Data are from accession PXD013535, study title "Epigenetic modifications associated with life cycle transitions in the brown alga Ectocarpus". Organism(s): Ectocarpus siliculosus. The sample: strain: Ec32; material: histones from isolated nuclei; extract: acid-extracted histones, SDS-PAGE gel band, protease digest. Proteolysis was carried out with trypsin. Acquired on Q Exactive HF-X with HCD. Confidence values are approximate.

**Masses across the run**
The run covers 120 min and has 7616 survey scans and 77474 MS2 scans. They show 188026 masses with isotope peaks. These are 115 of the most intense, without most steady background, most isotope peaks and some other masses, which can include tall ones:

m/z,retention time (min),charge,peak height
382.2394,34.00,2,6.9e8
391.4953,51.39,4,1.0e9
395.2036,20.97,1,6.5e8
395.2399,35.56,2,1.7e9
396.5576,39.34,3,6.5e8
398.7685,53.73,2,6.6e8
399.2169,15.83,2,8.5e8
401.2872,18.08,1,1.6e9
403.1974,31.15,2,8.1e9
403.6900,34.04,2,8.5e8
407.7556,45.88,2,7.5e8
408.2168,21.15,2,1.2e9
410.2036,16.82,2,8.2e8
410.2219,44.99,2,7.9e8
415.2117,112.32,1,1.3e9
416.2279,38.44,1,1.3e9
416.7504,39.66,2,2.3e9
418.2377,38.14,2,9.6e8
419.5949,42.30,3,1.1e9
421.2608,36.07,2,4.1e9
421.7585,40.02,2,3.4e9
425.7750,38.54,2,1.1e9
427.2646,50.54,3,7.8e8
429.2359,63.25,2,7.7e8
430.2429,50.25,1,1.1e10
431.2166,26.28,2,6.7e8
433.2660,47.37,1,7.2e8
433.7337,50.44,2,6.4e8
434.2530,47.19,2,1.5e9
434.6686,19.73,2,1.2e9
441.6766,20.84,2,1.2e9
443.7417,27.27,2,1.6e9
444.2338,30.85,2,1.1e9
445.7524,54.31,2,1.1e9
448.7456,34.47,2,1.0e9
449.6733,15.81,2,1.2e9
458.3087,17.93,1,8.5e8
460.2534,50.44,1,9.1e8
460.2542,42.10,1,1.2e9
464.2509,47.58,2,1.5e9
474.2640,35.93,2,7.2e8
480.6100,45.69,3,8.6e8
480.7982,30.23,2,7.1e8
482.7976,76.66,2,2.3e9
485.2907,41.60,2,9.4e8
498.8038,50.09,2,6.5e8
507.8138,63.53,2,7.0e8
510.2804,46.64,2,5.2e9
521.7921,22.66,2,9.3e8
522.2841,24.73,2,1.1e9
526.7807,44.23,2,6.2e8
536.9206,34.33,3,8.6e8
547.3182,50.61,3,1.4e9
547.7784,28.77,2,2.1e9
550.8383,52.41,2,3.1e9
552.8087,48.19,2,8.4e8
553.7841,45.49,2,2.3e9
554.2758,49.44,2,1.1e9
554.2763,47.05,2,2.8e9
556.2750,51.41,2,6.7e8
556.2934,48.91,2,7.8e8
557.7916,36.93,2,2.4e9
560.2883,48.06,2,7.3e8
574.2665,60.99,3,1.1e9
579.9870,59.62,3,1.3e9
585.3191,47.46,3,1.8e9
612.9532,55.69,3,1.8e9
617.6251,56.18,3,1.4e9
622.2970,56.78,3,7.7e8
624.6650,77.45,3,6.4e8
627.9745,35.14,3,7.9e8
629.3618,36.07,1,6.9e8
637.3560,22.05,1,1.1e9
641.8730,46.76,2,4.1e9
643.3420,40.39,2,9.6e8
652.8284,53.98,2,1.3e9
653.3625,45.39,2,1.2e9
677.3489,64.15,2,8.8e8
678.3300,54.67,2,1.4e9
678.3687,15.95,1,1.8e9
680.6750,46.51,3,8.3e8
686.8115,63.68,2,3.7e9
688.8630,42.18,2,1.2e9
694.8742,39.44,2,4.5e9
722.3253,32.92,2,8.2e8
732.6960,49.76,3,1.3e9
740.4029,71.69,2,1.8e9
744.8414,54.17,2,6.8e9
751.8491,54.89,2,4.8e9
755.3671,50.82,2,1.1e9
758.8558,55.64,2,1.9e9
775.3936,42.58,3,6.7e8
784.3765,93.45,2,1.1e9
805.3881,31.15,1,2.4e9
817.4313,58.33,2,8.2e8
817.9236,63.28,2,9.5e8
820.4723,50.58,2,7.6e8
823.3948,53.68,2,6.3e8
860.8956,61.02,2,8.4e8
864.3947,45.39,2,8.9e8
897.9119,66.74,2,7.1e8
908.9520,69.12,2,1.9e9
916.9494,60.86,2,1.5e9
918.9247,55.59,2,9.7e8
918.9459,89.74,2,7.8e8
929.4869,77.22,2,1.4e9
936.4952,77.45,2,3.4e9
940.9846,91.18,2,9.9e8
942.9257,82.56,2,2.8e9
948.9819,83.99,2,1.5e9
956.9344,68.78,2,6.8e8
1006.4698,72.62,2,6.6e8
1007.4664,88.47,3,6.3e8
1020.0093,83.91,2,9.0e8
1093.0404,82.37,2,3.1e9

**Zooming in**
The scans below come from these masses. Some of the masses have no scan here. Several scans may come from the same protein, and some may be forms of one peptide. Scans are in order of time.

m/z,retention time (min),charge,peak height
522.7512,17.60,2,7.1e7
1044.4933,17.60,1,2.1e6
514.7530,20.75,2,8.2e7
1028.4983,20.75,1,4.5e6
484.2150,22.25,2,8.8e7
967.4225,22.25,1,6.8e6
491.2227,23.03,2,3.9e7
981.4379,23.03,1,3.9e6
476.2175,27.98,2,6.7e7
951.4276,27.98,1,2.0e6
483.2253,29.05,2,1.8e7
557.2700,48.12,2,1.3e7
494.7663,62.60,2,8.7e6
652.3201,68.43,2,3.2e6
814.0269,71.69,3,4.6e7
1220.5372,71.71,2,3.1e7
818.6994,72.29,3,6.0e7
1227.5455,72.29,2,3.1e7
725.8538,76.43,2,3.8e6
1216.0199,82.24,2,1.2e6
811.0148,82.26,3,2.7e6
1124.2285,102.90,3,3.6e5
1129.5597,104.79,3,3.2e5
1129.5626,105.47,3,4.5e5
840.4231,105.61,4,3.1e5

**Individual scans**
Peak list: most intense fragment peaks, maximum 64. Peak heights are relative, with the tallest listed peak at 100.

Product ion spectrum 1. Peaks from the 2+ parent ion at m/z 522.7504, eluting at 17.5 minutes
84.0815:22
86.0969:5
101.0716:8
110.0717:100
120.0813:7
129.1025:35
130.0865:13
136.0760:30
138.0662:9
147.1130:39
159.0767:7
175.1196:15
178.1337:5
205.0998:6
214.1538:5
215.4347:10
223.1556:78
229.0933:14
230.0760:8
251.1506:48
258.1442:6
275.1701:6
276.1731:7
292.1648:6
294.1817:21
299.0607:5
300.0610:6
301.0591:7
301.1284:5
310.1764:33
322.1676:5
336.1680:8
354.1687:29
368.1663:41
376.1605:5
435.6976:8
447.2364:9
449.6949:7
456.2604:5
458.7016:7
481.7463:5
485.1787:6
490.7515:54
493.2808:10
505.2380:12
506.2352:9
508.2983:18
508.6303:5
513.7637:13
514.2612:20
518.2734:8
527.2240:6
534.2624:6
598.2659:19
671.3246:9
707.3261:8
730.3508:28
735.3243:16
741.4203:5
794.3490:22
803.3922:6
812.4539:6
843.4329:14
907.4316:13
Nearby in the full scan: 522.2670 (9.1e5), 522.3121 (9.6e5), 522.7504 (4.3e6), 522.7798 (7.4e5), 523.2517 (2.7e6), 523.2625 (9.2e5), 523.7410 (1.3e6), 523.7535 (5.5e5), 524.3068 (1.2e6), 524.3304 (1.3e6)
Peaks accounted for:
mz,ion
147.11,y(1) +K
310.18,y(2) +Y
447.24,y(3) +H
518.27,y(4) +A
794.35,y(6) +M[Oxidation]E
907.43,y(7) +I
251.15,b(2) +HI
527.22,b(4) +M[Oxidation]E
598.27,b(5) +A
735.32,b(6) +H
368.17,b(6) 2+
449.69,b(7) 2+ +Y
129.10,y(1)-H2O
130.09,y(1)-NH3
292.16,y(2)-H2O
730.35,y(6)-CH4SO
843.43,y(7)-CH4SO
671.32,b(6)-CH4SO
223.16,a(2)
707.33,a(6)
490.75,parent-CH4SO 2+
301.13,int(HY)
485.18,int(M[Oxidation]EAH)
84.08,K-NH3 immonium
86.10,L/I immonium
110.07,H immonium
136.08,Y immonium
Leading candidate: HIM[Oxidation]EAHYK
Certainty: 99%
Source protein: Glutamine synthetase (Esi_0188_0004, D7FPA6)

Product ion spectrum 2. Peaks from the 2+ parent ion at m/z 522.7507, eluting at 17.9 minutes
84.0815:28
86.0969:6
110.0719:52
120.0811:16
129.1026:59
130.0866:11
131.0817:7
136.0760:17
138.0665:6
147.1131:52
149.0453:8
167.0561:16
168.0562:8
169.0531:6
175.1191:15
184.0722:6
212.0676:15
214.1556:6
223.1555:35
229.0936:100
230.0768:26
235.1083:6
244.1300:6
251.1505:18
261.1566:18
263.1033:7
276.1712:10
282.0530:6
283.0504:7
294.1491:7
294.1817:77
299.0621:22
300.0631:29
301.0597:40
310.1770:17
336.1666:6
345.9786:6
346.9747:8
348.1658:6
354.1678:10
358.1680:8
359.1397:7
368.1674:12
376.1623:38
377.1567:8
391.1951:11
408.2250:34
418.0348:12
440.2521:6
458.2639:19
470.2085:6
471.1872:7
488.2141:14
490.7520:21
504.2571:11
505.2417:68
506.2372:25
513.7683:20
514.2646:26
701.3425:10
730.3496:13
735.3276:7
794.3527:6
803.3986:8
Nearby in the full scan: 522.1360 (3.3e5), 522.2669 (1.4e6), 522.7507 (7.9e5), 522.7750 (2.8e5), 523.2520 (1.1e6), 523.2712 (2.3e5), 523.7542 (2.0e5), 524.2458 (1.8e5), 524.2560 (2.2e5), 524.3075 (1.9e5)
The same precursor as scan 1 and at about the same time. Shared peaks include that scan's b(2), b(6), b(6) 2+, y(1), y(2) and y(6).
Peaks accounted for:
mz,ion
147.11,y(1) +K
310.18,y(2) +Y
794.35,y(6)
251.15,b(2) +HI
735.33,b(6)
368.17,b(6) 2+
129.10,y(1)-H2O
130.09,y(1)-NH3
730.35,y(6)-CH4SO
223.16,a(2)
490.75,parent-CH4SO 2+
84.08,K-NH3 immonium
86.10,L/I immonium
110.07,H immonium
136.08,Y immonium
Leading candidate: HIM[Oxidation]EAHYK
Certainty: 90%
Source protein: Glutamine synthetase (Esi_0188_0004, D7FPA6)

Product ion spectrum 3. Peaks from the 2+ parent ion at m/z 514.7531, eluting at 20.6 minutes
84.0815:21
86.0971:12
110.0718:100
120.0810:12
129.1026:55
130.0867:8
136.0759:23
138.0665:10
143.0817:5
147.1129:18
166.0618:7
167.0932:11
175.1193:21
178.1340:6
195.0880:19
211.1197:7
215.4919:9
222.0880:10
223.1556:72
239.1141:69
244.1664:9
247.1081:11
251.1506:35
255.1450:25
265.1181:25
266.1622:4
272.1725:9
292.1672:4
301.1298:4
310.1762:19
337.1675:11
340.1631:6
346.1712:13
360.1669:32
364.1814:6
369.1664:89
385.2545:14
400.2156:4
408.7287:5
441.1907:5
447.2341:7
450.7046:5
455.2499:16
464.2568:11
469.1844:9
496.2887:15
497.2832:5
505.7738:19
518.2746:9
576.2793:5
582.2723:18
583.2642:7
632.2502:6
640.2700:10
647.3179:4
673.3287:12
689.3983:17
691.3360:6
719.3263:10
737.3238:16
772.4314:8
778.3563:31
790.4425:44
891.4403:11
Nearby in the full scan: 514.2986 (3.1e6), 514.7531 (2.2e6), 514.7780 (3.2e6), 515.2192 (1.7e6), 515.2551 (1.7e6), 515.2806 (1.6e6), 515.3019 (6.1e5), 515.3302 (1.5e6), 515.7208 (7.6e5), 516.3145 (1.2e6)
Compared with scan 1, this peptide measures about 15.99 Da lighter. Recurring here: that scan's b(2), y(1), y(2), y(3) and y(4). Moved by the same mass, divided by the ion's charge: scan 1's b(5) to 582.27, b(6) to 719.33, b(6) 2+ to 360.17, y(6) to 778.36, y(7) to 891.44.
Peaks accounted for:
mz,ion
147.11,y(1) +K
310.18,y(2) +Y
447.23,y(3) +H
518.27,y(4) +A
647.32,y(5) +E
778.36,y(6) +M
891.44,y(7) +I
251.15,b(2) +HI
582.27,b(5) +MEA
719.33,b(6) +H
360.17,b(6) 2+
129.10,y(1)-H2O
130.09,y(1)-NH3
292.17,y(2)-H2O
364.18,b(3)-H2O
223.16,a(2)
691.34,a(6)
469.18,int(MEAH)
84.08,K-NH3 immonium
86.10,L/I immonium
110.07,H immonium
136.08,Y immonium
Leading candidate: HIMEAHYK
Certainty: 99%
Source protein: Glutamine synthetase (Esi_0188_0004, D7FPA6)

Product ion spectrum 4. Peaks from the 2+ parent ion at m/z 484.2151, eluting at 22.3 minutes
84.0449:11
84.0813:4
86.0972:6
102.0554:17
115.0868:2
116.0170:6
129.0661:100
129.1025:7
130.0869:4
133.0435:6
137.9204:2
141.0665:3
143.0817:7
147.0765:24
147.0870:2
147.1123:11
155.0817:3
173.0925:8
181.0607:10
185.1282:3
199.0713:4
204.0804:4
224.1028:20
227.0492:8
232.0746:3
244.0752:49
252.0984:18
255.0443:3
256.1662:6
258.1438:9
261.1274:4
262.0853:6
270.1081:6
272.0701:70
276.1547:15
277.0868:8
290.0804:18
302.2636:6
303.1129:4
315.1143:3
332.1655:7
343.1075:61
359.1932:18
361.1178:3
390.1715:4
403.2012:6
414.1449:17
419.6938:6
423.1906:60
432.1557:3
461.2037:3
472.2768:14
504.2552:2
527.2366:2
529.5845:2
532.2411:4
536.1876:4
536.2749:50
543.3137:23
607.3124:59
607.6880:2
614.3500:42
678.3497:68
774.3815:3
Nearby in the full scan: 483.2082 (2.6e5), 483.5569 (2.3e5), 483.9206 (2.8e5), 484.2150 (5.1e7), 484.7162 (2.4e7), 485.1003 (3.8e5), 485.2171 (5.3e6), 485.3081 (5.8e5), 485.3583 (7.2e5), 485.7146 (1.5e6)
Peaks accounted for:
mz,ion
147.11,y(1) +K
276.15,y(2) +E
423.19,y(3) +M[Oxidation]
536.27,y(4) +I
607.31,y(5) +A
678.35,y(6) +A
419.69,y(7) 2+ +C[Carbamidomethyl]
290.08,b(2) +EC[Carbamidomethyl]
361.12,b(3) +A
432.16,b(4) +A
129.10,y(1)-H2O
130.09,y(1)-NH3
258.14,y(2)-H2O
359.19,y(3)-CH4SO
472.28,y(4)-CH4SO
543.31,y(5)-CH4SO
614.35,y(6)-CH4SO
774.38,y(7)-CH4SO
272.07,b(2)-H2O
343.11,b(3)-H2O
414.14,b(4)-H2O
102.06,a(1)
262.09,a(2)
115.09,int(AA-CO)
143.08,int(AA)
185.13,int(AI)
204.08,int(C[Carbamidomethyl]A-CO)
232.07,int(C[Carbamidomethyl]A)
256.17,int(AAI)
261.13,int(IM[Oxidation])
277.09,int(M[Oxidation]E)
303.11,int(C[Carbamidomethyl]AA)
332.17,int(AIM[Oxidation])
390.17,int(IM[Oxidation]E)
403.20,int(AAIM[Oxidation])
461.20,int(AIM[Oxidation]E)
84.04,E-H2O immonium
84.08,K-NH3 immonium
86.10,L/I immonium
133.04,C(cam) immonium
Leading candidate: EC[Carbamidomethyl]AAIM[Oxidation]EK
Certainty: 99%
Source protein: Glutamine synthetase (Esi_0188_0004, D7FPA6)

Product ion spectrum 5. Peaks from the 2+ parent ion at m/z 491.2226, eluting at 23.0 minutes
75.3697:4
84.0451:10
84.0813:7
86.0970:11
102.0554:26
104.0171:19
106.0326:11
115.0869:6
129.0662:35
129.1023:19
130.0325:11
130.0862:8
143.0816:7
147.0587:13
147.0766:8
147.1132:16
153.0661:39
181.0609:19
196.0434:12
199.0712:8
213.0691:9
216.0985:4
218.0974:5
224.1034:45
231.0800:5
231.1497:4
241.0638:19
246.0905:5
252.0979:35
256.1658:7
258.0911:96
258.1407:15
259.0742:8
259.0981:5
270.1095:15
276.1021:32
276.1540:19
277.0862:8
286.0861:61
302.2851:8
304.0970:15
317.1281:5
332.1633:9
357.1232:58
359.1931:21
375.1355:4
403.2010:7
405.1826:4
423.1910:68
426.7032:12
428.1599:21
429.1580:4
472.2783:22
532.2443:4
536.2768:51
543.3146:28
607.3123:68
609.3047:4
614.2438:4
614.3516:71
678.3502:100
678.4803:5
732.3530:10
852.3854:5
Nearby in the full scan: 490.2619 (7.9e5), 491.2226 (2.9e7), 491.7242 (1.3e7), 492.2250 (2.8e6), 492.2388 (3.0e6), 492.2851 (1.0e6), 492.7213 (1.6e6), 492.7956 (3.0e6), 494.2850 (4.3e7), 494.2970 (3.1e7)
Against scan 4, the neutral mass is about 14.01 Da heavier. The peaks in common include that scan's y(1), y(2), y(3), y(4), y(5) and y(6). Shifted by that mass, divided by the ion's charge: that scan's b(2) to 304.10, b(3) to 375.14, y(7) 2+ to 426.70.
Peaks accounted for:
mz,ion
147.11,y(1) +K
276.15,y(2) +E
423.19,y(3) +M[Oxidation]
536.28,y(4) +I
607.31,y(5) +A
678.35,y(6) +A
426.70,y(7) 2+ +C[Propionamide]
304.10,b(2) +EC[Propionamide]
375.14,b(3) +A
129.10,y(1)-H2O
130.09,y(1)-NH3
359.19,y(3)-CH4SO
405.18,y(3)-H2O
472.28,y(4)-CH4SO
543.31,y(5)-CH4SO
614.35,y(6)-CH4SO
286.09,b(2)-H2O
357.12,b(3)-H2O
428.16,b(4)-H2O
102.06,a(1)
276.10,a(2)
115.09,int(AA-CO)
143.08,int(AA)
218.10,int(C[Propionamide]A-CO)
246.09,int(C[Propionamide]A)
256.17,int(AAI)
259.07,int(M[Oxidation]E-H2O)
277.09,int(M[Oxidation]E)
317.13,int(C[Propionamide]AA)
332.16,int(AIM[Oxidation])
403.20,int(AAIM[Oxidation])
84.05,E-H2O immonium
84.08,K-NH3 immonium
86.10,L/I immonium
Leading candidate: EC[Propionamide]AAIM[Oxidation]EK
Certainty: 90%
Source protein: Glutamine synthetase (Esi_0188_0004, D7FPA6)

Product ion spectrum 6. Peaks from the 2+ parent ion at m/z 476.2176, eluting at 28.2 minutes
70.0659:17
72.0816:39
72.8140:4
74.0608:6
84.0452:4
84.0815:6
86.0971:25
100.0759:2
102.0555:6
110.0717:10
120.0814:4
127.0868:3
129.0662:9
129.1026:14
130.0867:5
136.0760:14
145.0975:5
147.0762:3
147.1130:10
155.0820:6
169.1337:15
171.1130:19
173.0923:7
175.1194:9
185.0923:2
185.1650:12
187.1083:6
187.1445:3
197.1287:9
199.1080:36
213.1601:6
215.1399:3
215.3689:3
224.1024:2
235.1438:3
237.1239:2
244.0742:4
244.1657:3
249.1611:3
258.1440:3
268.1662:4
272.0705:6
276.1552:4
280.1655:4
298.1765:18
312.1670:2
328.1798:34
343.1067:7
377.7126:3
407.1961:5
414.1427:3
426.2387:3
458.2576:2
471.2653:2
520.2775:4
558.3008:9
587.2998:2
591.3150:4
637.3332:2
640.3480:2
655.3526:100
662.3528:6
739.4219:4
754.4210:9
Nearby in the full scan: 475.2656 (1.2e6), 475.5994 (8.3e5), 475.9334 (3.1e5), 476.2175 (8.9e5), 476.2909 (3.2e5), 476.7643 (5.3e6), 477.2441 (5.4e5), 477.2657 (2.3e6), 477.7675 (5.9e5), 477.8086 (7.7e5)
Relative to scan 4, this peptide measures about 16.00 Da lighter. Shared peaks include that scan's y(1) and y(2). Shifted by that mass: that scan's y(3) to 407.20, y(4) to 520.28, y(5) to 591.32, y(6) to 662.35.
Peaks accounted for:
mz,ion
147.11,y(1) +K
276.16,y(2) +E
407.20,y(3) +M
520.28,y(4) +I
591.32,y(5) +A
662.35,y(6) +A
129.10,y(1)-H2O
130.09,y(1)-NH3
258.14,y(2)-H2O
272.07,b(2)-H2O
343.11,b(3)-H2O
414.14,b(4)-H2O
102.06,a(1)
84.05,E-H2O immonium
84.08,K-NH3 immonium
86.10,L/I immonium
Leading candidate: EC[Carbamidomethyl]AAIMEK
Certainty: 99%
Source protein: Glutamine synthetase (Esi_0188_0004, D7FPA6)
Probable co-eluting peptide: TPVPSAAGPR, charge 2, m/z 476.76; its peaks: y(1) 175.12, b(2) 199.11, b(3) 298.18, y(5) 471.27, y(6) 558.30, y(7) 655.35, y(8) 754.42

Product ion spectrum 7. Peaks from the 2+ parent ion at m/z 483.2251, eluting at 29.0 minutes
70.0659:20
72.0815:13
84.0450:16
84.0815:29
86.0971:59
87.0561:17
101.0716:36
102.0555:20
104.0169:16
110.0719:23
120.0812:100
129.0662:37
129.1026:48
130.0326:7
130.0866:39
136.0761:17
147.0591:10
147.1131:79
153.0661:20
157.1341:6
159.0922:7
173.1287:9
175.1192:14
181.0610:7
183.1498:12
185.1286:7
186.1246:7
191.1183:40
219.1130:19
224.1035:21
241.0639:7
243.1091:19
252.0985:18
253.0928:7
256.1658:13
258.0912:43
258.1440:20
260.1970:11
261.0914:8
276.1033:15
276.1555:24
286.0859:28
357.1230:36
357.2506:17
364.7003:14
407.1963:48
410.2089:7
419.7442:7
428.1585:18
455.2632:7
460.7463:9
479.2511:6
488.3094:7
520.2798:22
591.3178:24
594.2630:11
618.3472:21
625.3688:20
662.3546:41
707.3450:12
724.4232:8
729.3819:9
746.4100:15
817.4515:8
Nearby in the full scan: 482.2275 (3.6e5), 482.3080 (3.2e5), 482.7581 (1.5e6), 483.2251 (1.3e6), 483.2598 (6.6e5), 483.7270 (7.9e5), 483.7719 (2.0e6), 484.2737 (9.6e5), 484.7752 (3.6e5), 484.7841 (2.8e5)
Relative to scan 6, the neutral mass is about 14.01 Da heavier. Recurring here: scan 6's y(1), y(2), y(3), y(4), y(5) and y(6).
Peaks accounted for:
mz,ion
147.11,y(1) +K
276.16,y(2) +E
407.20,y(3) +M
520.28,y(4) +I
591.32,y(5) +A
662.35,y(6) +A
129.10,y(1)-H2O
130.09,y(1)-NH3
258.14,y(2)-H2O
286.09,b(2)-H2O
357.12,b(3)-H2O
428.16,b(4)-H2O
102.06,a(1)
276.10,a(2)
256.17,int(AAI)
84.05,E-H2O immonium
84.08,K-NH3 immonium
86.10,L/I immonium
Leading candidate: EC[Propionamide]AAIMEK
Certainty: 75%
Source protein: Glutamine synthetase (Esi_0188_0004, D7FPA6), if the peptide is right

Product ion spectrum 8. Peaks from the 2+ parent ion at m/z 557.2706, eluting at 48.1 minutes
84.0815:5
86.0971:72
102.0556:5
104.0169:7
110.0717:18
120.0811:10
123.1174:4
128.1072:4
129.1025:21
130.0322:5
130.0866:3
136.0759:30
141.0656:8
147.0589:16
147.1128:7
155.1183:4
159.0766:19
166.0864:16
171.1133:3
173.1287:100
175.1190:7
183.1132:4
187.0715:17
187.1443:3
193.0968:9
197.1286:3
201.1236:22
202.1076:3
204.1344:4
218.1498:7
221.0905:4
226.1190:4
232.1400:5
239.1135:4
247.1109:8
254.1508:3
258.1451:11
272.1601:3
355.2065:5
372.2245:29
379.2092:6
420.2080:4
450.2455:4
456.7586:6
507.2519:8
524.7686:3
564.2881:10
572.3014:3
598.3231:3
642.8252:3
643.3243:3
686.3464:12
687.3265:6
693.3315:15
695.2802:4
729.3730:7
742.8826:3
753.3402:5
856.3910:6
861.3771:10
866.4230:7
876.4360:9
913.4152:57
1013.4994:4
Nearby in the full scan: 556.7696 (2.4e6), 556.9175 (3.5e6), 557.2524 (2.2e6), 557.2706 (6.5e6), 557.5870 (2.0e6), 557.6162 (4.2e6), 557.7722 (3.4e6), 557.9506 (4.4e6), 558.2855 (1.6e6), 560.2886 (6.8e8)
Peaks accounted for:
mz,ion
175.12,y(1) +R
232.14,y(2) +G
379.21,y(3) +F
450.25,y(4) +A
564.29,y(5) +N
693.33,y(6) +E
856.39,y(7) +Y
913.42,y(8) +G
201.12,b(2) +SI
258.15,b(3) +G
183.11,b(2)-H2O
173.13,a(2)
171.11,int(IG)
193.10,int(GY-CO)
221.09,int(GY)
86.10,L/I immonium
102.06,E immonium
120.08,F immonium
136.08,Y immonium
Leading candidate: SIGYENAFGR
Certainty: 99%
Source protein: Glutamine synthetase (Esi_0188_0004, D7FPA6)

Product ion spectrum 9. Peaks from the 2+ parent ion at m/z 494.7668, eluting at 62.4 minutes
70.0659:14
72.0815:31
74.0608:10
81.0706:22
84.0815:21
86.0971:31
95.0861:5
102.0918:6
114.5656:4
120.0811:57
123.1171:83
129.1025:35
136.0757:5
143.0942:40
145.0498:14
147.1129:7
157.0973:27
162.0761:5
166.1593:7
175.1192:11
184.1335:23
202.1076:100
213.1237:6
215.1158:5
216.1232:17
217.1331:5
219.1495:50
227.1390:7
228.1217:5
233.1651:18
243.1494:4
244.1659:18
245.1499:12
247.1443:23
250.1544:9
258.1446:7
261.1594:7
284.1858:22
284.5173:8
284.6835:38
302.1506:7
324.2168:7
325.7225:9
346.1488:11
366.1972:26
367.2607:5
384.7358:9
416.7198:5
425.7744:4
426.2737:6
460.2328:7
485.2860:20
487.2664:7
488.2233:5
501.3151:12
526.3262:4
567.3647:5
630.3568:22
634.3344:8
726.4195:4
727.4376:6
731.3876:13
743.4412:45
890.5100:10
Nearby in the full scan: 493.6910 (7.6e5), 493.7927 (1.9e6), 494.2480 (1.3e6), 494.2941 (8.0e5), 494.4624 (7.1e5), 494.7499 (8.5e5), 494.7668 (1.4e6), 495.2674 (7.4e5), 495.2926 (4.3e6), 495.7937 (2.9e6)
Peaks accounted for:
mz,ion
147.11,y(1) +K
244.17,y(2) +P
487.27,y(4) +GW
634.33,y(5) +F
731.39,y(6) +P
366.20,y(6) 2+
416.72,y(7) 2+ +T
157.10,b(2) +GV
258.14,b(3) +T
227.14,y(2)-NH3
129.10,a(2)
302.15,int(PFG)
70.07,P immonium
72.08,V immonium
74.06,T immonium
84.08,K-NH3 immonium
120.08,F immonium
Leading candidate: GVTPFGWPK
Certainty: 90%
Source protein: Glutamine synthetase (Esi_0188_0004, D7FPA6)

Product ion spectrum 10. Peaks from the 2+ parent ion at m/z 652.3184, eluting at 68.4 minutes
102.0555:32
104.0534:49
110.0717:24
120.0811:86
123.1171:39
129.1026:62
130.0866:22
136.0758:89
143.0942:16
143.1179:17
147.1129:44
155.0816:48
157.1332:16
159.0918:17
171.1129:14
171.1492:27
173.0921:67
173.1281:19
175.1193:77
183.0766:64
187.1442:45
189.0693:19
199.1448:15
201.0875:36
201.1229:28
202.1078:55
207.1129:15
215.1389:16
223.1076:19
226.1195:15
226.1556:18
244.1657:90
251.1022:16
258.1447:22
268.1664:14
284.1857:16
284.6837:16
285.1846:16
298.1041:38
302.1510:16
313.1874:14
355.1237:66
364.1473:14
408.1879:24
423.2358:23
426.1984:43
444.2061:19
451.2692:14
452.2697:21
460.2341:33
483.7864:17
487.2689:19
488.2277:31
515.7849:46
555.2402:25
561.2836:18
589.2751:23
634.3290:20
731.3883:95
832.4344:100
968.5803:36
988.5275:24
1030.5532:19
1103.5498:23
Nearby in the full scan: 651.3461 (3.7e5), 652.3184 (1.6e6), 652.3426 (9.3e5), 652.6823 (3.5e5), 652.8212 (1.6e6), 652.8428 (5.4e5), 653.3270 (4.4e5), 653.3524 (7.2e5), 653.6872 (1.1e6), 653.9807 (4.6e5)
Relative to scan 9, this peptide measures about 315.10 Da heavier. Recurring here: that scan's y(1), y(2), y(4), y(5) and y(6).
Peaks accounted for:
mz,ion
147.11,y(1) +K
244.17,y(2) +P
487.27,y(4) +GW
634.33,y(5) +F
731.39,y(6) +P
832.43,y(7) +T
988.53,y(9) +GV
1103.55,y(10) +D
201.09,b(2) +EA
129.10,y(1)-H2O
130.09,y(1)-NH3
226.16,y(2)-H2O
183.08,b(2)-H2O
298.10,b(3)-H2O
355.12,b(4)-H2O
555.24,b(6)-H2O
102.06,a(1)
173.09,a(2)
173.13,int(VT-CO)
201.12,int(VT)
258.14,int(GVT)
302.15,int(PFG)
488.23,int(PFGW)
120.08,F immonium
159.09,W immonium
Leading candidate: EADGVTPFGWPK
Certainty: 99%
Source protein: Glutamine synthetase (Esi_0188_0004, D7FPA6)

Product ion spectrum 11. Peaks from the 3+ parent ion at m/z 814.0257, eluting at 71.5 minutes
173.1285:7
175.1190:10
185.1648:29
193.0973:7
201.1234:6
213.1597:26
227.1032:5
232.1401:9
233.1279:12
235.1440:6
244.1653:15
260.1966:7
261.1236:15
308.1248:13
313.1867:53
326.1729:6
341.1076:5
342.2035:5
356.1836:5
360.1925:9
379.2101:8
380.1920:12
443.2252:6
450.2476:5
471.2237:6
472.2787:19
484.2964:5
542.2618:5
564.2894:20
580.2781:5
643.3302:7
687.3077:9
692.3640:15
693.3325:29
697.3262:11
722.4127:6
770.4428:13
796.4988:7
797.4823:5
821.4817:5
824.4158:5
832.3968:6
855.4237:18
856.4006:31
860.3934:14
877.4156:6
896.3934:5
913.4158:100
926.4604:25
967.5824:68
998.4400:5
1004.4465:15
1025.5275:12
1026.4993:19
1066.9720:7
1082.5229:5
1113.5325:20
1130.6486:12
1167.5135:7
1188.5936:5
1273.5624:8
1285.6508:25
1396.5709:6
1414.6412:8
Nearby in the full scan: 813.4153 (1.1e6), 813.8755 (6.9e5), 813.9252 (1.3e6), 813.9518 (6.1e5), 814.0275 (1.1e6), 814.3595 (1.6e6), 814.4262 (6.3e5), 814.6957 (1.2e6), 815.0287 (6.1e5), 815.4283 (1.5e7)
Relative to scan 8, this peptide measures about 1326.53 Da heavier. Shared peaks include scan 8's y(1), y(2), y(3), y(4), y(5), y(6), y(7) and y(8).
Peaks accounted for:
mz,ion
175.12,y(1) +R
232.14,y(2) +G
379.21,y(3) +F
450.25,y(4) +A
564.29,y(5) +N
693.33,y(6) +E
856.40,y(7) +Y
913.42,y(8) +G
1026.50,y(9) +I
1113.53,y(10) +S
1273.56,y(11) +C[Carbamidomethyl]
1066.97,y(19) 2+
308.12,b(3) +SGY
687.31,b(7)
1004.45,b(10) +GPY
1167.51,b(11) +Y
896.39,y(8)-NH3
1396.57,b(13)-H2O
380.19,int(PGPQ)
Leading candidate: SGYPGPQGPYYC[Carbamidomethyl]SIGYENAFGR
Certainty: 99%
Source protein: Glutamine synthetase (Esi_0188_0004, D7FPA6)

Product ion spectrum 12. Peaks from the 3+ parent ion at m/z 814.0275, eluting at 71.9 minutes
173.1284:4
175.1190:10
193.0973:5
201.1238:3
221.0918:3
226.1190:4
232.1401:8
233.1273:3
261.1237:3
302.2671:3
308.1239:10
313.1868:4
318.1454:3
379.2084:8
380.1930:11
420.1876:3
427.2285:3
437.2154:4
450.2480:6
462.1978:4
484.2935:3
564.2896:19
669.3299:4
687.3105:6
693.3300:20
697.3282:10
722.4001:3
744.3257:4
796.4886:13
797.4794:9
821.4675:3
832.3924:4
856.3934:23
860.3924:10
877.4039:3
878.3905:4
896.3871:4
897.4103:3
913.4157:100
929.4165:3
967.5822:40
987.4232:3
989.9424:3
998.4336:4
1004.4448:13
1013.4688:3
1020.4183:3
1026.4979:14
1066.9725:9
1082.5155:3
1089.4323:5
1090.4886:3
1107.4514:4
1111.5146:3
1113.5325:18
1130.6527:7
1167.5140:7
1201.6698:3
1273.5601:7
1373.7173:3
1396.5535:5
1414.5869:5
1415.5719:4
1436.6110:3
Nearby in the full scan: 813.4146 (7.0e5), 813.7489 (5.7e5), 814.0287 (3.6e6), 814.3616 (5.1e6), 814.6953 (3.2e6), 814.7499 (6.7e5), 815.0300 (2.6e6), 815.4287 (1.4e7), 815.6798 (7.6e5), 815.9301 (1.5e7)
The same precursor as scan 11 and at about the same time. Shared peaks include that scan's y(5), y(6), y(7), y(8), y(9), y(10), y(11) and y(19) 2+.
Peaks accounted for:
mz,ion
175.12,y(1) +R
232.14,y(2) +G
379.21,y(3) +F
450.25,y(4) +A
564.29,y(5) +N
693.33,y(6) +E
856.39,y(7) +Y
913.42,y(8) +G
1026.50,y(9) +I
1113.53,y(10) +S
1273.56,y(11) +C[Carbamidomethyl]
989.94,y(17) 2+
1066.97,y(19) 2+ +PG
308.12,b(3) +SGY
462.20,b(5) +PG
687.31,b(7) +PQ
744.33,b(8) +G
1004.44,b(10) +PY
1167.51,b(11) +Y
420.19,y(7)-NH3 2+
896.39,y(8)-NH3
987.42,b(10)-NH3
1396.55,b(13)-H2O
173.13,int(SI-CO)
193.10,int(GY-CO)
201.12,int(SI)
221.09,int(GY)
226.12,int(PQ)
233.13,int(YP-CO)
261.12,int(YP)
318.15,int(GYP)
380.19,int(PGPQ)
437.22,int(PGPQG)
Leading candidate: SGYPGPQGPYYC[Carbamidomethyl]SIGYENAFGR
Certainty: 99%
Source protein: Glutamine synthetase (Esi_0188_0004, D7FPA6)

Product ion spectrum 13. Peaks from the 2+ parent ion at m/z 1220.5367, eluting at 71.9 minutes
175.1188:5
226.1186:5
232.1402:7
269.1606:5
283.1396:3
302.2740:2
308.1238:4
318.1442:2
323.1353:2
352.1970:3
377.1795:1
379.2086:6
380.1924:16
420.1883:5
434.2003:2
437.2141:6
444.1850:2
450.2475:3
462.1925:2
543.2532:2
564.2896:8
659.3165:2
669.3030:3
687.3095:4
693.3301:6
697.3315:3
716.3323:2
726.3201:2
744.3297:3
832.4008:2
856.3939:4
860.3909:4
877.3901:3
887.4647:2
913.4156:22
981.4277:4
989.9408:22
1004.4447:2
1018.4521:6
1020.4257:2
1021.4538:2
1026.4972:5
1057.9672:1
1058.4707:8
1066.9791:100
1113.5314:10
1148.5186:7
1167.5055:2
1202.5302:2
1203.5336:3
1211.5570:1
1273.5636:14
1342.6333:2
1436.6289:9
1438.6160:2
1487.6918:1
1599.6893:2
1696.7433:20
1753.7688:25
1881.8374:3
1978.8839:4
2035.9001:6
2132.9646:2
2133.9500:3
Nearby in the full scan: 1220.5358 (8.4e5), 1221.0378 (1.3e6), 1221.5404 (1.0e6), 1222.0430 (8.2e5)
The same neutral mass as scan 12, at another charge and at about the same time. Shared peaks include scan 12's y(6), y(7), y(8), y(9), y(10), y(11), y(17) 2+ and y(19) 2+.
Peaks accounted for:
mz,ion
175.12,y(1) +R
232.14,y(2) +G
379.21,y(3) +F
450.25,y(4) +A
564.29,y(5) +N
693.33,y(6) +E
856.39,y(7) +Y
913.42,y(8) +G
1026.50,y(9) +I
1113.53,y(10) +S
1273.56,y(11) +C[Carbamidomethyl]
1436.63,y(12) +Y
1599.69,y(13) +Y
1696.74,y(14) +P
1753.77,y(15) +G
877.39,y(15) 2+
1881.84,y(16) +Q
1978.88,y(17) +P
989.94,y(17) 2+
2035.90,y(18) +G
1018.45,y(18) 2+
2132.96,y(19) +P
1066.98,y(19) 2+
1148.52,y(20) 2+ +Y
308.12,b(3) +SGY
462.19,b(5) +PG
687.31,b(7) +PQ
744.33,b(8) +G
1004.44,b(10) +PY
1167.51,b(11) +Y
981.43,y(17)-NH3 2+
1057.97,y(19)-H2O 2+
1058.47,y(19)-NH3 2+
444.19,b(5)-H2O
669.30,b(7)-H2O
726.32,b(8)-H2O
434.20,a(5)
659.32,a(7)
716.33,a(8)
226.12,int(PQ)
283.14,int(GPQ)
318.14,int(GYP)
380.19,int(PGPQ)
437.21,int(PGPQG)
543.25,int(PQGPY)
2133.95,y(19) 13C
Leading candidate: SGYPGPQGPYYC[Carbamidomethyl]SIGYENAFGR
Certainty: 99%
Source protein: Glutamine synthetase (Esi_0188_0004, D7FPA6)

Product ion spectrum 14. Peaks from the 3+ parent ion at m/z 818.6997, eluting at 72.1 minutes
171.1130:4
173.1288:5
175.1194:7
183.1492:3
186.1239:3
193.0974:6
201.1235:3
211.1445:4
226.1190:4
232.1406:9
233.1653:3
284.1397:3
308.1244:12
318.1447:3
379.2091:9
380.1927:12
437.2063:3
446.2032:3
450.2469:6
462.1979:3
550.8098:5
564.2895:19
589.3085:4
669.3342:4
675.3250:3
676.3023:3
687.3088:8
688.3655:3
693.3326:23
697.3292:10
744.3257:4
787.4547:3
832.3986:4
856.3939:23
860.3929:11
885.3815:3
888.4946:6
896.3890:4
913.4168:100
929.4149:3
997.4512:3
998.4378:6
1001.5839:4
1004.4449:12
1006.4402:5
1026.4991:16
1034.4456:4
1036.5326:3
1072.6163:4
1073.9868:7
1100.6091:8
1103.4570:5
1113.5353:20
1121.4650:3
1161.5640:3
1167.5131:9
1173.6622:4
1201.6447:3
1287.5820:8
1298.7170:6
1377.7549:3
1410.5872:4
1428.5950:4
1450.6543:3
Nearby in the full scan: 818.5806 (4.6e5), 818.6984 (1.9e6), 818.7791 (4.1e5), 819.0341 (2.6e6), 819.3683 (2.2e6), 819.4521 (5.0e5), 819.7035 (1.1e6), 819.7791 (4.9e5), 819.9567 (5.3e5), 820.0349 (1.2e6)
Against scan 12, this peptide measures about 14.02 Da heavier. The peaks in common include scan 12's y(3), y(4), y(5), y(6), y(7), y(8), y(9) and y(10). Shifted by that mass, divided by the ion's charge: scan 12's y(11) to 1287.58, y(19) 2+ to 1073.99.
Peaks accounted for:
mz,ion
175.12,y(1) +R
232.14,y(2) +G
379.21,y(3) +F
450.25,y(4) +A
564.29,y(5) +N
693.33,y(6) +E
856.39,y(7) +Y
913.42,y(8) +G
1026.50,y(9) +I
1113.54,y(10) +S
1287.58,y(11) +C[Propionamide]
1450.65,y(12) +Y
1073.99,y(19) 2+
308.12,b(3) +SGY
462.20,b(5) +PG
687.31,b(7) +PQ
744.33,b(8) +G
1004.44,b(10) +PY
1167.51,b(11) +Y
1428.60,b(13) +C[Propionamide]S
675.33,y(6)-H2O
676.30,y(6)-NH3
896.39,y(8)-NH3
1410.59,b(13)-H2O
171.11,int(IG)
173.13,int(SI-CO)
201.12,int(SI)
226.12,int(PQ)
318.14,int(GYP)
380.19,int(PGPQ)
446.20,int(QGPY)
Leading candidate: SGYPGPQGPYYC[Propionamide]SIGYENAFGR
Certainty: 90%
Source protein: Glutamine synthetase (Esi_0188_0004, D7FPA6)

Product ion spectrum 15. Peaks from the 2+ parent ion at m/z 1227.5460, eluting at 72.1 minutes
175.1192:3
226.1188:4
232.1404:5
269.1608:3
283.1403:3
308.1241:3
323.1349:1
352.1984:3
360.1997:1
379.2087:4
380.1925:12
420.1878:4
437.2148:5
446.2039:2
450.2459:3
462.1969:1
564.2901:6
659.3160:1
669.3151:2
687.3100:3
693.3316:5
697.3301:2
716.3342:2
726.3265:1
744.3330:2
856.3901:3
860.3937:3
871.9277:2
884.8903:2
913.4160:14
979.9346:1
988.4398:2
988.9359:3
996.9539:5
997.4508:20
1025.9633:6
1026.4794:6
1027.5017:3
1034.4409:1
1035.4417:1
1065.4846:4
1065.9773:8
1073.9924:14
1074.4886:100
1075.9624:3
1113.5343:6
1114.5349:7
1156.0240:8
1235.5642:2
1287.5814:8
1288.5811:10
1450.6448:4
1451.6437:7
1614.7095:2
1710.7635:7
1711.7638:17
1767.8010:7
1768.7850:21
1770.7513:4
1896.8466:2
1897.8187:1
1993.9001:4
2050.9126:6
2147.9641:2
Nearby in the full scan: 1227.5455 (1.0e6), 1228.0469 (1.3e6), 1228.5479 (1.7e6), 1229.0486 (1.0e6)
Same neutral mass as scan 14, in a different charge state and at about the same time. The peaks in common include scan 14's y(5), y(6), y(7), y(8), y(10), y(11), y(12) and y(19) 2+.
Peaks accounted for:
mz,ion
175.12,y(1) +R
232.14,y(2) +G
379.21,y(3) +F
450.25,y(4) +A
564.29,y(5) +N
693.33,y(6) +E
856.39,y(7) +Y
913.42,y(8) +G
1113.53,y(10) +SI
1287.58,y(11) +C[Propionamide]
1450.64,y(12) +Y
1710.76,y(14) +PY
996.95,y(17) 2+ +PQG
1073.99,y(19) 2+ +PG
308.12,b(3) +SGY
462.20,b(5) +PG
687.31,b(7) +PQ
744.33,b(8) +G
988.44,y(17)-NH3 2+
1065.48,y(19)-NH3 2+
726.33,b(8)-H2O
659.32,a(7)
716.33,a(8)
283.14,int(GPQ)
380.19,int(PGPQ)
437.21,int(PGPQG)
446.20,int(QGPY)
988.94,y(17)-NH3 2+ 13C
1065.98,y(19)-NH3 2+ 13C
1114.53,y(10) 13C
1288.58,y(11) 13C
1451.64,y(12) 13C
Leading candidate: SGYPGPQGPYYC[Propionamide]SIGYENAFGR
Certainty: 90%
Source protein: Glutamine synthetase (Esi_0188_0004, D7FPA6)

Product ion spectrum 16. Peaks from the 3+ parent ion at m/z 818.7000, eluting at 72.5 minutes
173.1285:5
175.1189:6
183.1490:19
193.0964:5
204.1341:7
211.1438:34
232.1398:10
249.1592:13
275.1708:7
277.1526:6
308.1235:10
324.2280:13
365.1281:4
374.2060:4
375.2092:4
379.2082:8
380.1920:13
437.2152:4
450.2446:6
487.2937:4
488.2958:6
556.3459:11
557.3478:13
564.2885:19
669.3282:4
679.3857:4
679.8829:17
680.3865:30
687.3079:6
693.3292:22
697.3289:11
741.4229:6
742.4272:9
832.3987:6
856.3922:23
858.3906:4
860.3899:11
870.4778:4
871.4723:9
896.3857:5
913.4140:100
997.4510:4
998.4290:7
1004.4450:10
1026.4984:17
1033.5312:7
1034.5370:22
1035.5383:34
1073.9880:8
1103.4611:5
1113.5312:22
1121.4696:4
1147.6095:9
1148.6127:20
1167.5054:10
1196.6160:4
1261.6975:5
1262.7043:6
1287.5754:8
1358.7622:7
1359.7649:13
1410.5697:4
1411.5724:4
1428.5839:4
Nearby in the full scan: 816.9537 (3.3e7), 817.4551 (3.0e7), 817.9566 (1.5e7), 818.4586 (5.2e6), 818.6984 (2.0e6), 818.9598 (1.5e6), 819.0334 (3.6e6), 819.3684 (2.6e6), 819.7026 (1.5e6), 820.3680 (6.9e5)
The same neutral mass as scan 15, at another charge and at about the same time. The peaks in common include scan 15's y(4), y(5), y(6), y(7), y(8), y(10), y(11) and y(19) 2+.
Peaks accounted for:
mz,ion
175.12,y(1) +R
232.14,y(2) +G
379.21,y(3) +F
450.24,y(4) +A
564.29,y(5) +N
693.33,y(6) +E
856.39,y(7) +Y
913.41,y(8) +G
1026.50,y(9) +I
1113.53,y(10) +S
1287.58,y(11) +C[Propionamide]
1073.99,y(19) 2+
308.12,b(3) +SGY
687.31,b(7)
1004.45,b(10) +GPY
1167.51,b(11) +Y
1428.58,b(13) +C[Propionamide]S
896.39,y(8)-NH3
1410.57,b(13)-H2O
380.19,int(PGPQ)
437.22,int(PGPQG)
1411.57,b(13)-H2O 13C
Leading candidate: SGYPGPQGPYYC[Propionamide]SIGYENAFGR
Certainty: 90%
Source protein: Glutamine synthetase (Esi_0188_0004, D7FPA6)

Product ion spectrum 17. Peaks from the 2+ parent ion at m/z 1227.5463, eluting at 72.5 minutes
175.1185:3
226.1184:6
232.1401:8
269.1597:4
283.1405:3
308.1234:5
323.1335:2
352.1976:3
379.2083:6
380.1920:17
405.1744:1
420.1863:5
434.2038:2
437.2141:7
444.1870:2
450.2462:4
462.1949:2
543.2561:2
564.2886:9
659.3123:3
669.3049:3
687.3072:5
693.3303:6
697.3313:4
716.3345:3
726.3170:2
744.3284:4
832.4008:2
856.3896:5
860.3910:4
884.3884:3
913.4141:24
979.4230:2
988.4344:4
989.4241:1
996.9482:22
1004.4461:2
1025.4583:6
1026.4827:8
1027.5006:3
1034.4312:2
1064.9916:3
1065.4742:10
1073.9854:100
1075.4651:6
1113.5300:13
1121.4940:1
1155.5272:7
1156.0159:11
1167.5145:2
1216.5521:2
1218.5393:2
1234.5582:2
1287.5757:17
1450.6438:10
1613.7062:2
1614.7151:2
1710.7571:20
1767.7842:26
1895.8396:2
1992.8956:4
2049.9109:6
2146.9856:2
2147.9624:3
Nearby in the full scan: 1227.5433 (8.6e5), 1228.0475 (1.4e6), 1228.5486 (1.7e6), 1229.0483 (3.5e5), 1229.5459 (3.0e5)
Same neutral mass as scan 16, in a different charge state and at about the same time. Shared peaks include scan 16's y(4), y(5), y(6), y(7), y(8), y(10), y(11) and y(19) 2+.
Peaks accounted for:
mz,ion
175.12,y(1) +R
232.14,y(2) +G
379.21,y(3) +F
450.25,y(4) +A
564.29,y(5) +N
693.33,y(6) +E
856.39,y(7) +Y
913.41,y(8) +G
1113.53,y(10) +SI
1287.58,y(11) +C[Propionamide]
1450.64,y(12) +Y
1613.71,y(13) +Y
1710.76,y(14) +P
1767.78,y(15) +G
884.39,y(15) 2+
1895.84,y(16) +Q
1992.90,y(17) +P
996.95,y(17) 2+
2049.91,y(18) +G
1025.46,y(18) 2+
2146.99,y(19) +P
1073.99,y(19) 2+
1155.53,y(20) 2+ +Y
308.12,b(3) +SGY
405.17,b(4) +P
462.19,b(5) +G
687.31,b(7) +PQ
744.33,b(8) +G
1004.45,b(10) +PY
1167.51,b(11) +Y
988.43,y(17)-NH3 2+
1064.99,y(19)-H2O 2+
1065.47,y(19)-NH3 2+
444.19,b(5)-H2O
669.30,b(7)-H2O
726.32,b(8)-H2O
434.20,a(5)
659.31,a(7)
716.33,a(8)
1218.54,parent-H2O 2+
226.12,int(PQ)
283.14,int(GPQ)
380.19,int(PGPQ)
437.21,int(PGPQG)
543.26,int(PQGPY)
1614.72,y(13) 13C
Leading candidate: SGYPGPQGPYYC[Propionamide]SIGYENAFGR
Certainty: 90%
Source protein: Glutamine synthetase (Esi_0188_0004, D7FPA6)

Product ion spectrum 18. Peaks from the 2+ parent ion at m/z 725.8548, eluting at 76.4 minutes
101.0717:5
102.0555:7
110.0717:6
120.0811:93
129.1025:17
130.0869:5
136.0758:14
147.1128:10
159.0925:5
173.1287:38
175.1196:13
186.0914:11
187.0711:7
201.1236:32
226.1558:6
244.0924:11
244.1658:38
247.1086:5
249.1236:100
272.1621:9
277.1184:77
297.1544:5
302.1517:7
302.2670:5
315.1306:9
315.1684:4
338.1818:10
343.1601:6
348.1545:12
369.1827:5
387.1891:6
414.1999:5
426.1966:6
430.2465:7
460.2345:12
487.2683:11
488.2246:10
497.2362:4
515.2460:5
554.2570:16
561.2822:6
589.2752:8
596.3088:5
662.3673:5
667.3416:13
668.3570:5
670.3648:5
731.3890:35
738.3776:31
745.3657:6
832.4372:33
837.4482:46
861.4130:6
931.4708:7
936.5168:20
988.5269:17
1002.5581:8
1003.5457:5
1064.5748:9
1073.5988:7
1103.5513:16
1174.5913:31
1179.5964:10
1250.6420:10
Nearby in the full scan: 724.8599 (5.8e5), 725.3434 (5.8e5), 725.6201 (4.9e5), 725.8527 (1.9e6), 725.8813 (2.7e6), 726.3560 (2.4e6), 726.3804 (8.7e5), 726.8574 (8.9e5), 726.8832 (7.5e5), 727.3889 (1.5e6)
Compared with scan 10, the neutral mass is about 147.07 Da heavier. Shared peaks include scan 10's y(1), y(2), y(4), y(6), y(7), y(9) and y(10). Moved by the same mass: scan 10's b(2) to 348.15 (b(3) here).
Peaks accounted for:
mz,ion
147.11,y(1) +K
244.17,y(2) +P
430.25,y(3) +W
487.27,y(4) +G
731.39,y(6) +PF
832.44,y(7) +T
988.53,y(9) +GV
1103.55,y(10) +D
1174.59,y(11) +A
277.12,b(2) +FE
348.15,b(3) +A
129.10,y(1)-H2O
130.09,y(1)-NH3
226.16,y(2)-H2O
249.12,a(2)
173.13,int(VT-CO)
187.07,int(AD)
201.12,int(VT)
244.09,int(ADG)
302.15,int(PFG)
343.16,int(ADGV)
102.06,E immonium
120.08,F immonium
159.09,W immonium
Leading candidate: FEADGVTPFGWPK
Certainty: 99%
Source protein: Glutamine synthetase (Esi_0188_0004, D7FPA6)

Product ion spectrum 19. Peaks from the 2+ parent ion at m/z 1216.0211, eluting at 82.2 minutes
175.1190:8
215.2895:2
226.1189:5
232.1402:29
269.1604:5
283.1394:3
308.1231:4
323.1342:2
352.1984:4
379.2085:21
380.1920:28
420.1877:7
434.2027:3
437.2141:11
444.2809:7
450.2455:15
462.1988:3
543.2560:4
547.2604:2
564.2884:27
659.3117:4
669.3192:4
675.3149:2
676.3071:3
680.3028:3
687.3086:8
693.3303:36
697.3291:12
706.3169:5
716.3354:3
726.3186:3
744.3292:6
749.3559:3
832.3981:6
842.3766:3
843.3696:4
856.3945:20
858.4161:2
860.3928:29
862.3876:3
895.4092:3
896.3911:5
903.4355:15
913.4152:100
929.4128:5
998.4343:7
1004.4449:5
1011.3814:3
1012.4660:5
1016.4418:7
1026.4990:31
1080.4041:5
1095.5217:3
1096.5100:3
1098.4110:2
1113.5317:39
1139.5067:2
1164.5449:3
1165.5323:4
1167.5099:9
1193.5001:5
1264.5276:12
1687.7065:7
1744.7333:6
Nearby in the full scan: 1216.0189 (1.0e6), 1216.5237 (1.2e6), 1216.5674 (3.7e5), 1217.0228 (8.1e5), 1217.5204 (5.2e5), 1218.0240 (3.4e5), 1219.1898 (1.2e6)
Relative to scan 11, this peptide measures about 9.03 Da lighter. The peaks in common include that scan's y(3), y(4), y(5), y(6), y(7), y(8), y(9) and y(10). Moved by the same mass: scan 11's y(11) to 1264.53.
Peaks accounted for:
mz,ion
175.12,y(1) +R
232.14,y(2) +G
379.21,y(3) +F
450.25,y(4) +A
564.29,y(5) +N
693.33,y(6) +E
856.39,y(7) +Y
913.42,y(8) +G
1026.50,y(9) +I
1113.53,y(10) +S
1264.53,y(11) +C[Trioxidation]
1687.71,y(14) +PYY
1744.73,y(15) +G
308.12,b(3) +SGY
462.20,b(5) +PG
687.31,b(7) +PQ
744.33,b(8) +G
1004.44,b(10) +PY
1167.51,b(11) +Y
547.26,y(5)-NH3
675.31,y(6)-H2O
676.31,y(6)-NH3
895.41,y(8)-H2O
896.39,y(8)-NH3
1095.52,y(10)-H2O
1096.51,y(10)-NH3
726.32,b(8)-H2O
434.20,a(5)
659.31,a(7)
716.34,a(8)
226.12,int(PQ)
283.14,int(GPQ)
380.19,int(PGPQ)
437.21,int(PGPQG)
543.26,int(PQGPY)
706.32,int(PQGPYY)
Leading candidate: SGYPGPQGPYYC[Trioxidation]SIGYENAFGR
Certainty: 90%
Source protein: Glutamine synthetase (Esi_0188_0004, D7FPA6)

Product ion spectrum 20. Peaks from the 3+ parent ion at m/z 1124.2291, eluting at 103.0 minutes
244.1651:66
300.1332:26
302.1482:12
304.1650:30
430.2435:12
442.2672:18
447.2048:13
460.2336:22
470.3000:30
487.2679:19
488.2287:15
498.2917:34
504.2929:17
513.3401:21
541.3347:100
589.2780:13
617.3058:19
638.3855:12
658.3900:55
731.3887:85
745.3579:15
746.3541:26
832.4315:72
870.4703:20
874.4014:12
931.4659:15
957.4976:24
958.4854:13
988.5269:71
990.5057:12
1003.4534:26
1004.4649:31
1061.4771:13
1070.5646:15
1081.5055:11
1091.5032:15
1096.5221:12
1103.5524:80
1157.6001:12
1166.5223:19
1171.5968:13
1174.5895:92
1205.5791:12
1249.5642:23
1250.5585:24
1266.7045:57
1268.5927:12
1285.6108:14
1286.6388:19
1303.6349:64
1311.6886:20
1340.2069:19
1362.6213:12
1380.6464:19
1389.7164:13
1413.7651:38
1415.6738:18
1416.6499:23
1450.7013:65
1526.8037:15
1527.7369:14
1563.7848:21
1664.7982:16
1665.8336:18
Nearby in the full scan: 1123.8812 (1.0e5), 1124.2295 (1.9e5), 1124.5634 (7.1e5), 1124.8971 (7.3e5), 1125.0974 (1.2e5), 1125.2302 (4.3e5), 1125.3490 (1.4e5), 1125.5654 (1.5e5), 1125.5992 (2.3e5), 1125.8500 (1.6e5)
Against scan 18, the neutral mass is about 1919.97 Da heavier. Shared peaks include scan 18's y(2), y(3), y(4), y(6), y(7), y(9), y(10) and y(11).
Peaks accounted for:
mz,ion
244.17,y(2) +PK
430.24,y(3) +W
487.27,y(4) +G
731.39,y(6) +PF
832.43,y(7) +T
988.53,y(9) +GV
1103.55,y(10) +D
1174.59,y(11) +A
1303.63,y(12) +E
1450.70,y(13) +F
1563.78,y(14) +L
1415.67,y(24) 2+
442.27,b(4)
541.33,b(5) +V
638.39,b(6) +P
617.31,y(5)-NH3
1285.61,y(12)-H2O
513.34,a(5)
300.13,int(PW[Oxidation])
302.15,int(PFG)
447.20,int(PW[Oxidation]F)
470.30,int(KELV)
488.23,int(PFGW)
746.35,int(PW[Oxidation]FGIE)
Leading candidate: AKELVPW[Oxidation]FGIEQEYTLFEADGVTPFGWPK
Certainty: 60%
Source protein: Glutamine synthetase (Esi_0188_0004, D7FPA6), if the peptide is right

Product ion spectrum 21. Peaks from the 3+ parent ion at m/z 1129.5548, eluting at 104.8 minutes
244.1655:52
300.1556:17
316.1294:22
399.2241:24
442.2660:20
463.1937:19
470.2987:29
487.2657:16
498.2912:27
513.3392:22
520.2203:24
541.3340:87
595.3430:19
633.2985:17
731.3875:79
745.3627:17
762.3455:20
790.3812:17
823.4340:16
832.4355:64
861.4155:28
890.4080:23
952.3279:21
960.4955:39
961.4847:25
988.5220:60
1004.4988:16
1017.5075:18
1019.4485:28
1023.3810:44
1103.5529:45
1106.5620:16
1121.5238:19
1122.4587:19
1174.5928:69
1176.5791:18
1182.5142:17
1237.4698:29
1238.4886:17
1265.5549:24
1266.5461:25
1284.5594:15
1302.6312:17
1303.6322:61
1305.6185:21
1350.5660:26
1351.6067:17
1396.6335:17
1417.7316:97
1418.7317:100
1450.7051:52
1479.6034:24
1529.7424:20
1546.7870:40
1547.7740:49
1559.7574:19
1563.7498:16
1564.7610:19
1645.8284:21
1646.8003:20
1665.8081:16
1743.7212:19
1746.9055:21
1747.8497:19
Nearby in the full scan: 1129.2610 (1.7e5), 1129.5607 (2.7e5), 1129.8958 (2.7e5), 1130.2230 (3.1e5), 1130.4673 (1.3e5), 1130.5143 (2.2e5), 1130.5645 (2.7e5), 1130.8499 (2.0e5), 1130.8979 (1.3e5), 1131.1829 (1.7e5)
Peaks accounted for:
mz,ion
244.17,y(2) +PK
487.27,y(4) +GW
731.39,y(6) +PF
832.44,y(7) +T
988.52,y(9) +GV
1103.55,y(10) +D
1174.59,y(11) +A
1303.63,y(12) +E
1450.71,y(13) +F
1529.74,y(26) 2+
442.27,b(4)
541.33,b(5) +V
1563.75,b(27)-NH3 2+
513.34,a(5)
300.16,int(GIE)
470.30,int(KELV)
520.22,int(PW[Dioxidation]FG)
633.30,int(PW[Dioxidation]FGI)
762.35,int(PW[Dioxidation]FGIE)
Leading candidate: AKELVPW[Dioxidation]FGIEQEYTLFEADGVTPFGWPK
Certainty: 35%
Source protein: Glutamine synthetase (Esi_0188_0004, D7FPA6), if the peptide is right

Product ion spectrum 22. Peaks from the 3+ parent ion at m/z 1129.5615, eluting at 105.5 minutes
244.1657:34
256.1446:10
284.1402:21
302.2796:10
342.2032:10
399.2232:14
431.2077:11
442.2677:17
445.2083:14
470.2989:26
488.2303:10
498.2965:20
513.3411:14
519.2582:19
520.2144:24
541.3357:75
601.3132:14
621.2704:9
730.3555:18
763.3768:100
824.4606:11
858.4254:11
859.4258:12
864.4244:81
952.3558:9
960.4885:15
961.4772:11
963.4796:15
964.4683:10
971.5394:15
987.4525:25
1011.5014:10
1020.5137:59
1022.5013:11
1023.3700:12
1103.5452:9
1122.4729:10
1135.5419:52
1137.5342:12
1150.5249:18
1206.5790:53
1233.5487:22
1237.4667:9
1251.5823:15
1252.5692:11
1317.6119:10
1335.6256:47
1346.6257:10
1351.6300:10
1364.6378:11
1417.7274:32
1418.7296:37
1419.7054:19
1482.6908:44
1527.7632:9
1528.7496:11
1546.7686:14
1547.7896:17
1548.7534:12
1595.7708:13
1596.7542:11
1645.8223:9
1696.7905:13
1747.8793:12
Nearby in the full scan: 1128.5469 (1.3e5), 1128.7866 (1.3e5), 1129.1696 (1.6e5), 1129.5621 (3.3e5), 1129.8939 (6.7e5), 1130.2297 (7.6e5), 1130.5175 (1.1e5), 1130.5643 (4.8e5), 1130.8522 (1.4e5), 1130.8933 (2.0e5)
Peaks accounted for:
mz,ion
244.17,y(2) +PK
519.26,y(4) +GW[Dioxidation]
763.38,y(6) +PF
864.42,y(7) +T
963.48,y(8) +V
1020.51,y(9) +G
1135.54,y(10) +D
1206.58,y(11) +A
1335.63,y(12) +E
1482.69,y(13) +F
1595.77,y(14) +L
442.27,b(4)
541.34,b(5) +V
824.46,b(7) +PW
971.54,b(8) +F
1527.76,b(13)
445.21,y(3)-NH3
1317.61,y(12)-H2O
513.34,a(5)
256.14,int(PW-CO)
284.14,int(PW)
342.20,int(ELV)
431.21,int(PWF)
470.30,int(KELV)
488.23,int(PWFG)
601.31,int(PWFGI)
730.36,int(PWFGIE)
Leading candidate: AKELVPWFGIEQEYTLFEADGVTPFGW[Dioxidation]PK
Certainty: 90%
Source protein: Glutamine synthetase (Esi_0188_0004, D7FPA6)

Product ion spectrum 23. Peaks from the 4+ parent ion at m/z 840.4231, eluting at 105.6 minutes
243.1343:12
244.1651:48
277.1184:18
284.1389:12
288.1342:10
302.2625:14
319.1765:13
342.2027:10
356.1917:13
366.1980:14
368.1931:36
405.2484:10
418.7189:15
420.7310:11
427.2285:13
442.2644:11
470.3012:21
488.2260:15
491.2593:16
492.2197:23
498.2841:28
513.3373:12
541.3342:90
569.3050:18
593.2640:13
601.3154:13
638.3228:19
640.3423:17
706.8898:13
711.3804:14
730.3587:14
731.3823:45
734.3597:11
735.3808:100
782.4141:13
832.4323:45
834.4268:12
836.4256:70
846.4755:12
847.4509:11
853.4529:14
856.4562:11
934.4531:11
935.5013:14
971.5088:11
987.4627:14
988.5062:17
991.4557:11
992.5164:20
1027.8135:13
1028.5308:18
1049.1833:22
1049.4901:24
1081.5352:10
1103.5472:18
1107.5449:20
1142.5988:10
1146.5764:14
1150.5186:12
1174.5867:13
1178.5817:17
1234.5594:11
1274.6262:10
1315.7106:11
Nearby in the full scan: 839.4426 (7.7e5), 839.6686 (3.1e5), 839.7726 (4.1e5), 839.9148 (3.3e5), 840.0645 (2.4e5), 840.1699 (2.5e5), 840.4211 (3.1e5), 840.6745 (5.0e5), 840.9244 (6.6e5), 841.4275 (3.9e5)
Peaks accounted for:
mz,ion
244.17,y(2) +PK
491.26,y(4) +GW[Trp->Kynurenin]
638.32,y(5) +F
735.38,y(6) +P
368.19,y(6) 2+
836.43,y(7) +T
418.72,y(7) 2+
935.50,y(8) +V
992.52,y(9) +G
1107.54,y(10) +D
1178.58,y(11) +A
442.26,b(4)
541.33,b(5) +V
513.34,a(5)
342.20,int(ELV)
488.23,int(PWFG)
492.22,int(PFGW[Trp->Kynurenin])
601.32,int(PWFGI)
730.36,int(PWFGIE)
Leading candidate: AKELVPWFGIEQEYTLFEADGVTPFGW[Trp->Kynurenin]PK
Certainty: 40%
Source protein: Glutamine synthetase (Esi_0188_0004, D7FPA6), if the peptide is right

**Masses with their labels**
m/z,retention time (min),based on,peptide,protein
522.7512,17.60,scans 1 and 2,HIM[Oxidation]EAHYK,Glutamine synthetase (D7FPA6)
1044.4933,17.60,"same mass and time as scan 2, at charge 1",HIM[Oxidation]EAHYK,Glutamine synthetase (D7FPA6)
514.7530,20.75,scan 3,HIMEAHYK,Glutamine synthetase (D7FPA6)
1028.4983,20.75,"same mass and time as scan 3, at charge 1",HIMEAHYK,Glutamine synthetase (D7FPA6)
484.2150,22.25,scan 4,EC[Carbamidomethyl]AAIM[Oxidation]EK,Glutamine synthetase (D7FPA6)
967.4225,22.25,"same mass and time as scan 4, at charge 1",EC[Carbamidomethyl]AAIM[Oxidation]EK,Glutamine synthetase (D7FPA6)
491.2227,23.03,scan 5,EC[Propionamide]AAIM[Oxidation]EK,Glutamine synthetase (D7FPA6)
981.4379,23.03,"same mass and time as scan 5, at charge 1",EC[Propionamide]AAIM[Oxidation]EK,Glutamine synthetase (D7FPA6)
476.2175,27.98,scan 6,EC[Carbamidomethyl]AAIMEK,Glutamine synthetase (D7FPA6)
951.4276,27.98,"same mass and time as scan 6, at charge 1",EC[Carbamidomethyl]AAIMEK,Glutamine synthetase (D7FPA6)
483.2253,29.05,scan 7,EC[Propionamide]AAIMEK (uncertain),"Glutamine synthetase (D7FPA6), if the peptide is right"
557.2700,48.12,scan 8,SIGYENAFGR,Glutamine synthetase (D7FPA6)
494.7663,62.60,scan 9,GVTPFGWPK,Glutamine synthetase (D7FPA6)
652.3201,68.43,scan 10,EADGVTPFGWPK,Glutamine synthetase (D7FPA6)
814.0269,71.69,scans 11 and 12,SGYPGPQGPYYC[Carbamidomethyl]SIGYENAFGR,Glutamine synthetase (D7FPA6)
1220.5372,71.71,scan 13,SGYPGPQGPYYC[Carbamidomethyl]SIGYENAFGR,Glutamine synthetase (D7FPA6)
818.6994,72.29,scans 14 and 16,SGYPGPQGPYYC[Propionamide]SIGYENAFGR,Glutamine synthetase (D7FPA6)
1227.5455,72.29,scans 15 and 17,SGYPGPQGPYYC[Propionamide]SIGYENAFGR,Glutamine synthetase (D7FPA6)
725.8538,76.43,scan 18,FEADGVTPFGWPK,Glutamine synthetase (D7FPA6)
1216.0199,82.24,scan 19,SGYPGPQGPYYC[Trioxidation]SIGYENAFGR,Glutamine synthetase (D7FPA6)
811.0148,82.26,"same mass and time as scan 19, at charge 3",SGYPGPQGPYYC[Trioxidation]SIGYENAFGR,Glutamine synthetase (D7FPA6)
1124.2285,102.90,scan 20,AKELVPW[Oxidation]FGIEQEYTLFEADGVTPFGWPK (uncertain),"Glutamine synthetase (D7FPA6), if the peptide is right"
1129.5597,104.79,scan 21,AKELVPW[Dioxidation]FGIEQEYTLFEADGVTPFGWPK (only a guess),"Glutamine synthetase (D7FPA6), if the peptide is right"
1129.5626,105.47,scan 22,AKELVPWFGIEQEYTLFEADGVTPFGW[Dioxidation]PK,Glutamine synthetase (D7FPA6)
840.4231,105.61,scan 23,AKELVPWFGIEQEYTLFEADGVTPFGW[Trp->Kynurenin]PK (only a guess),"Glutamine synthetase (D7FPA6), if the peptide is right"

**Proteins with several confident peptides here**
- Scans 1, 2, 3, 4, 5, 6, 8, 9, 10, 11, 12, 13, 14, 15, 16, 17, 18, 19 and 22: 8 peptides of Glutamine synthetase (Esi_0188_0004, D7FPA6). These scans cover residues 121-187 of its 363 residues. Scans 7, 20, 21 and 23 may belong here too.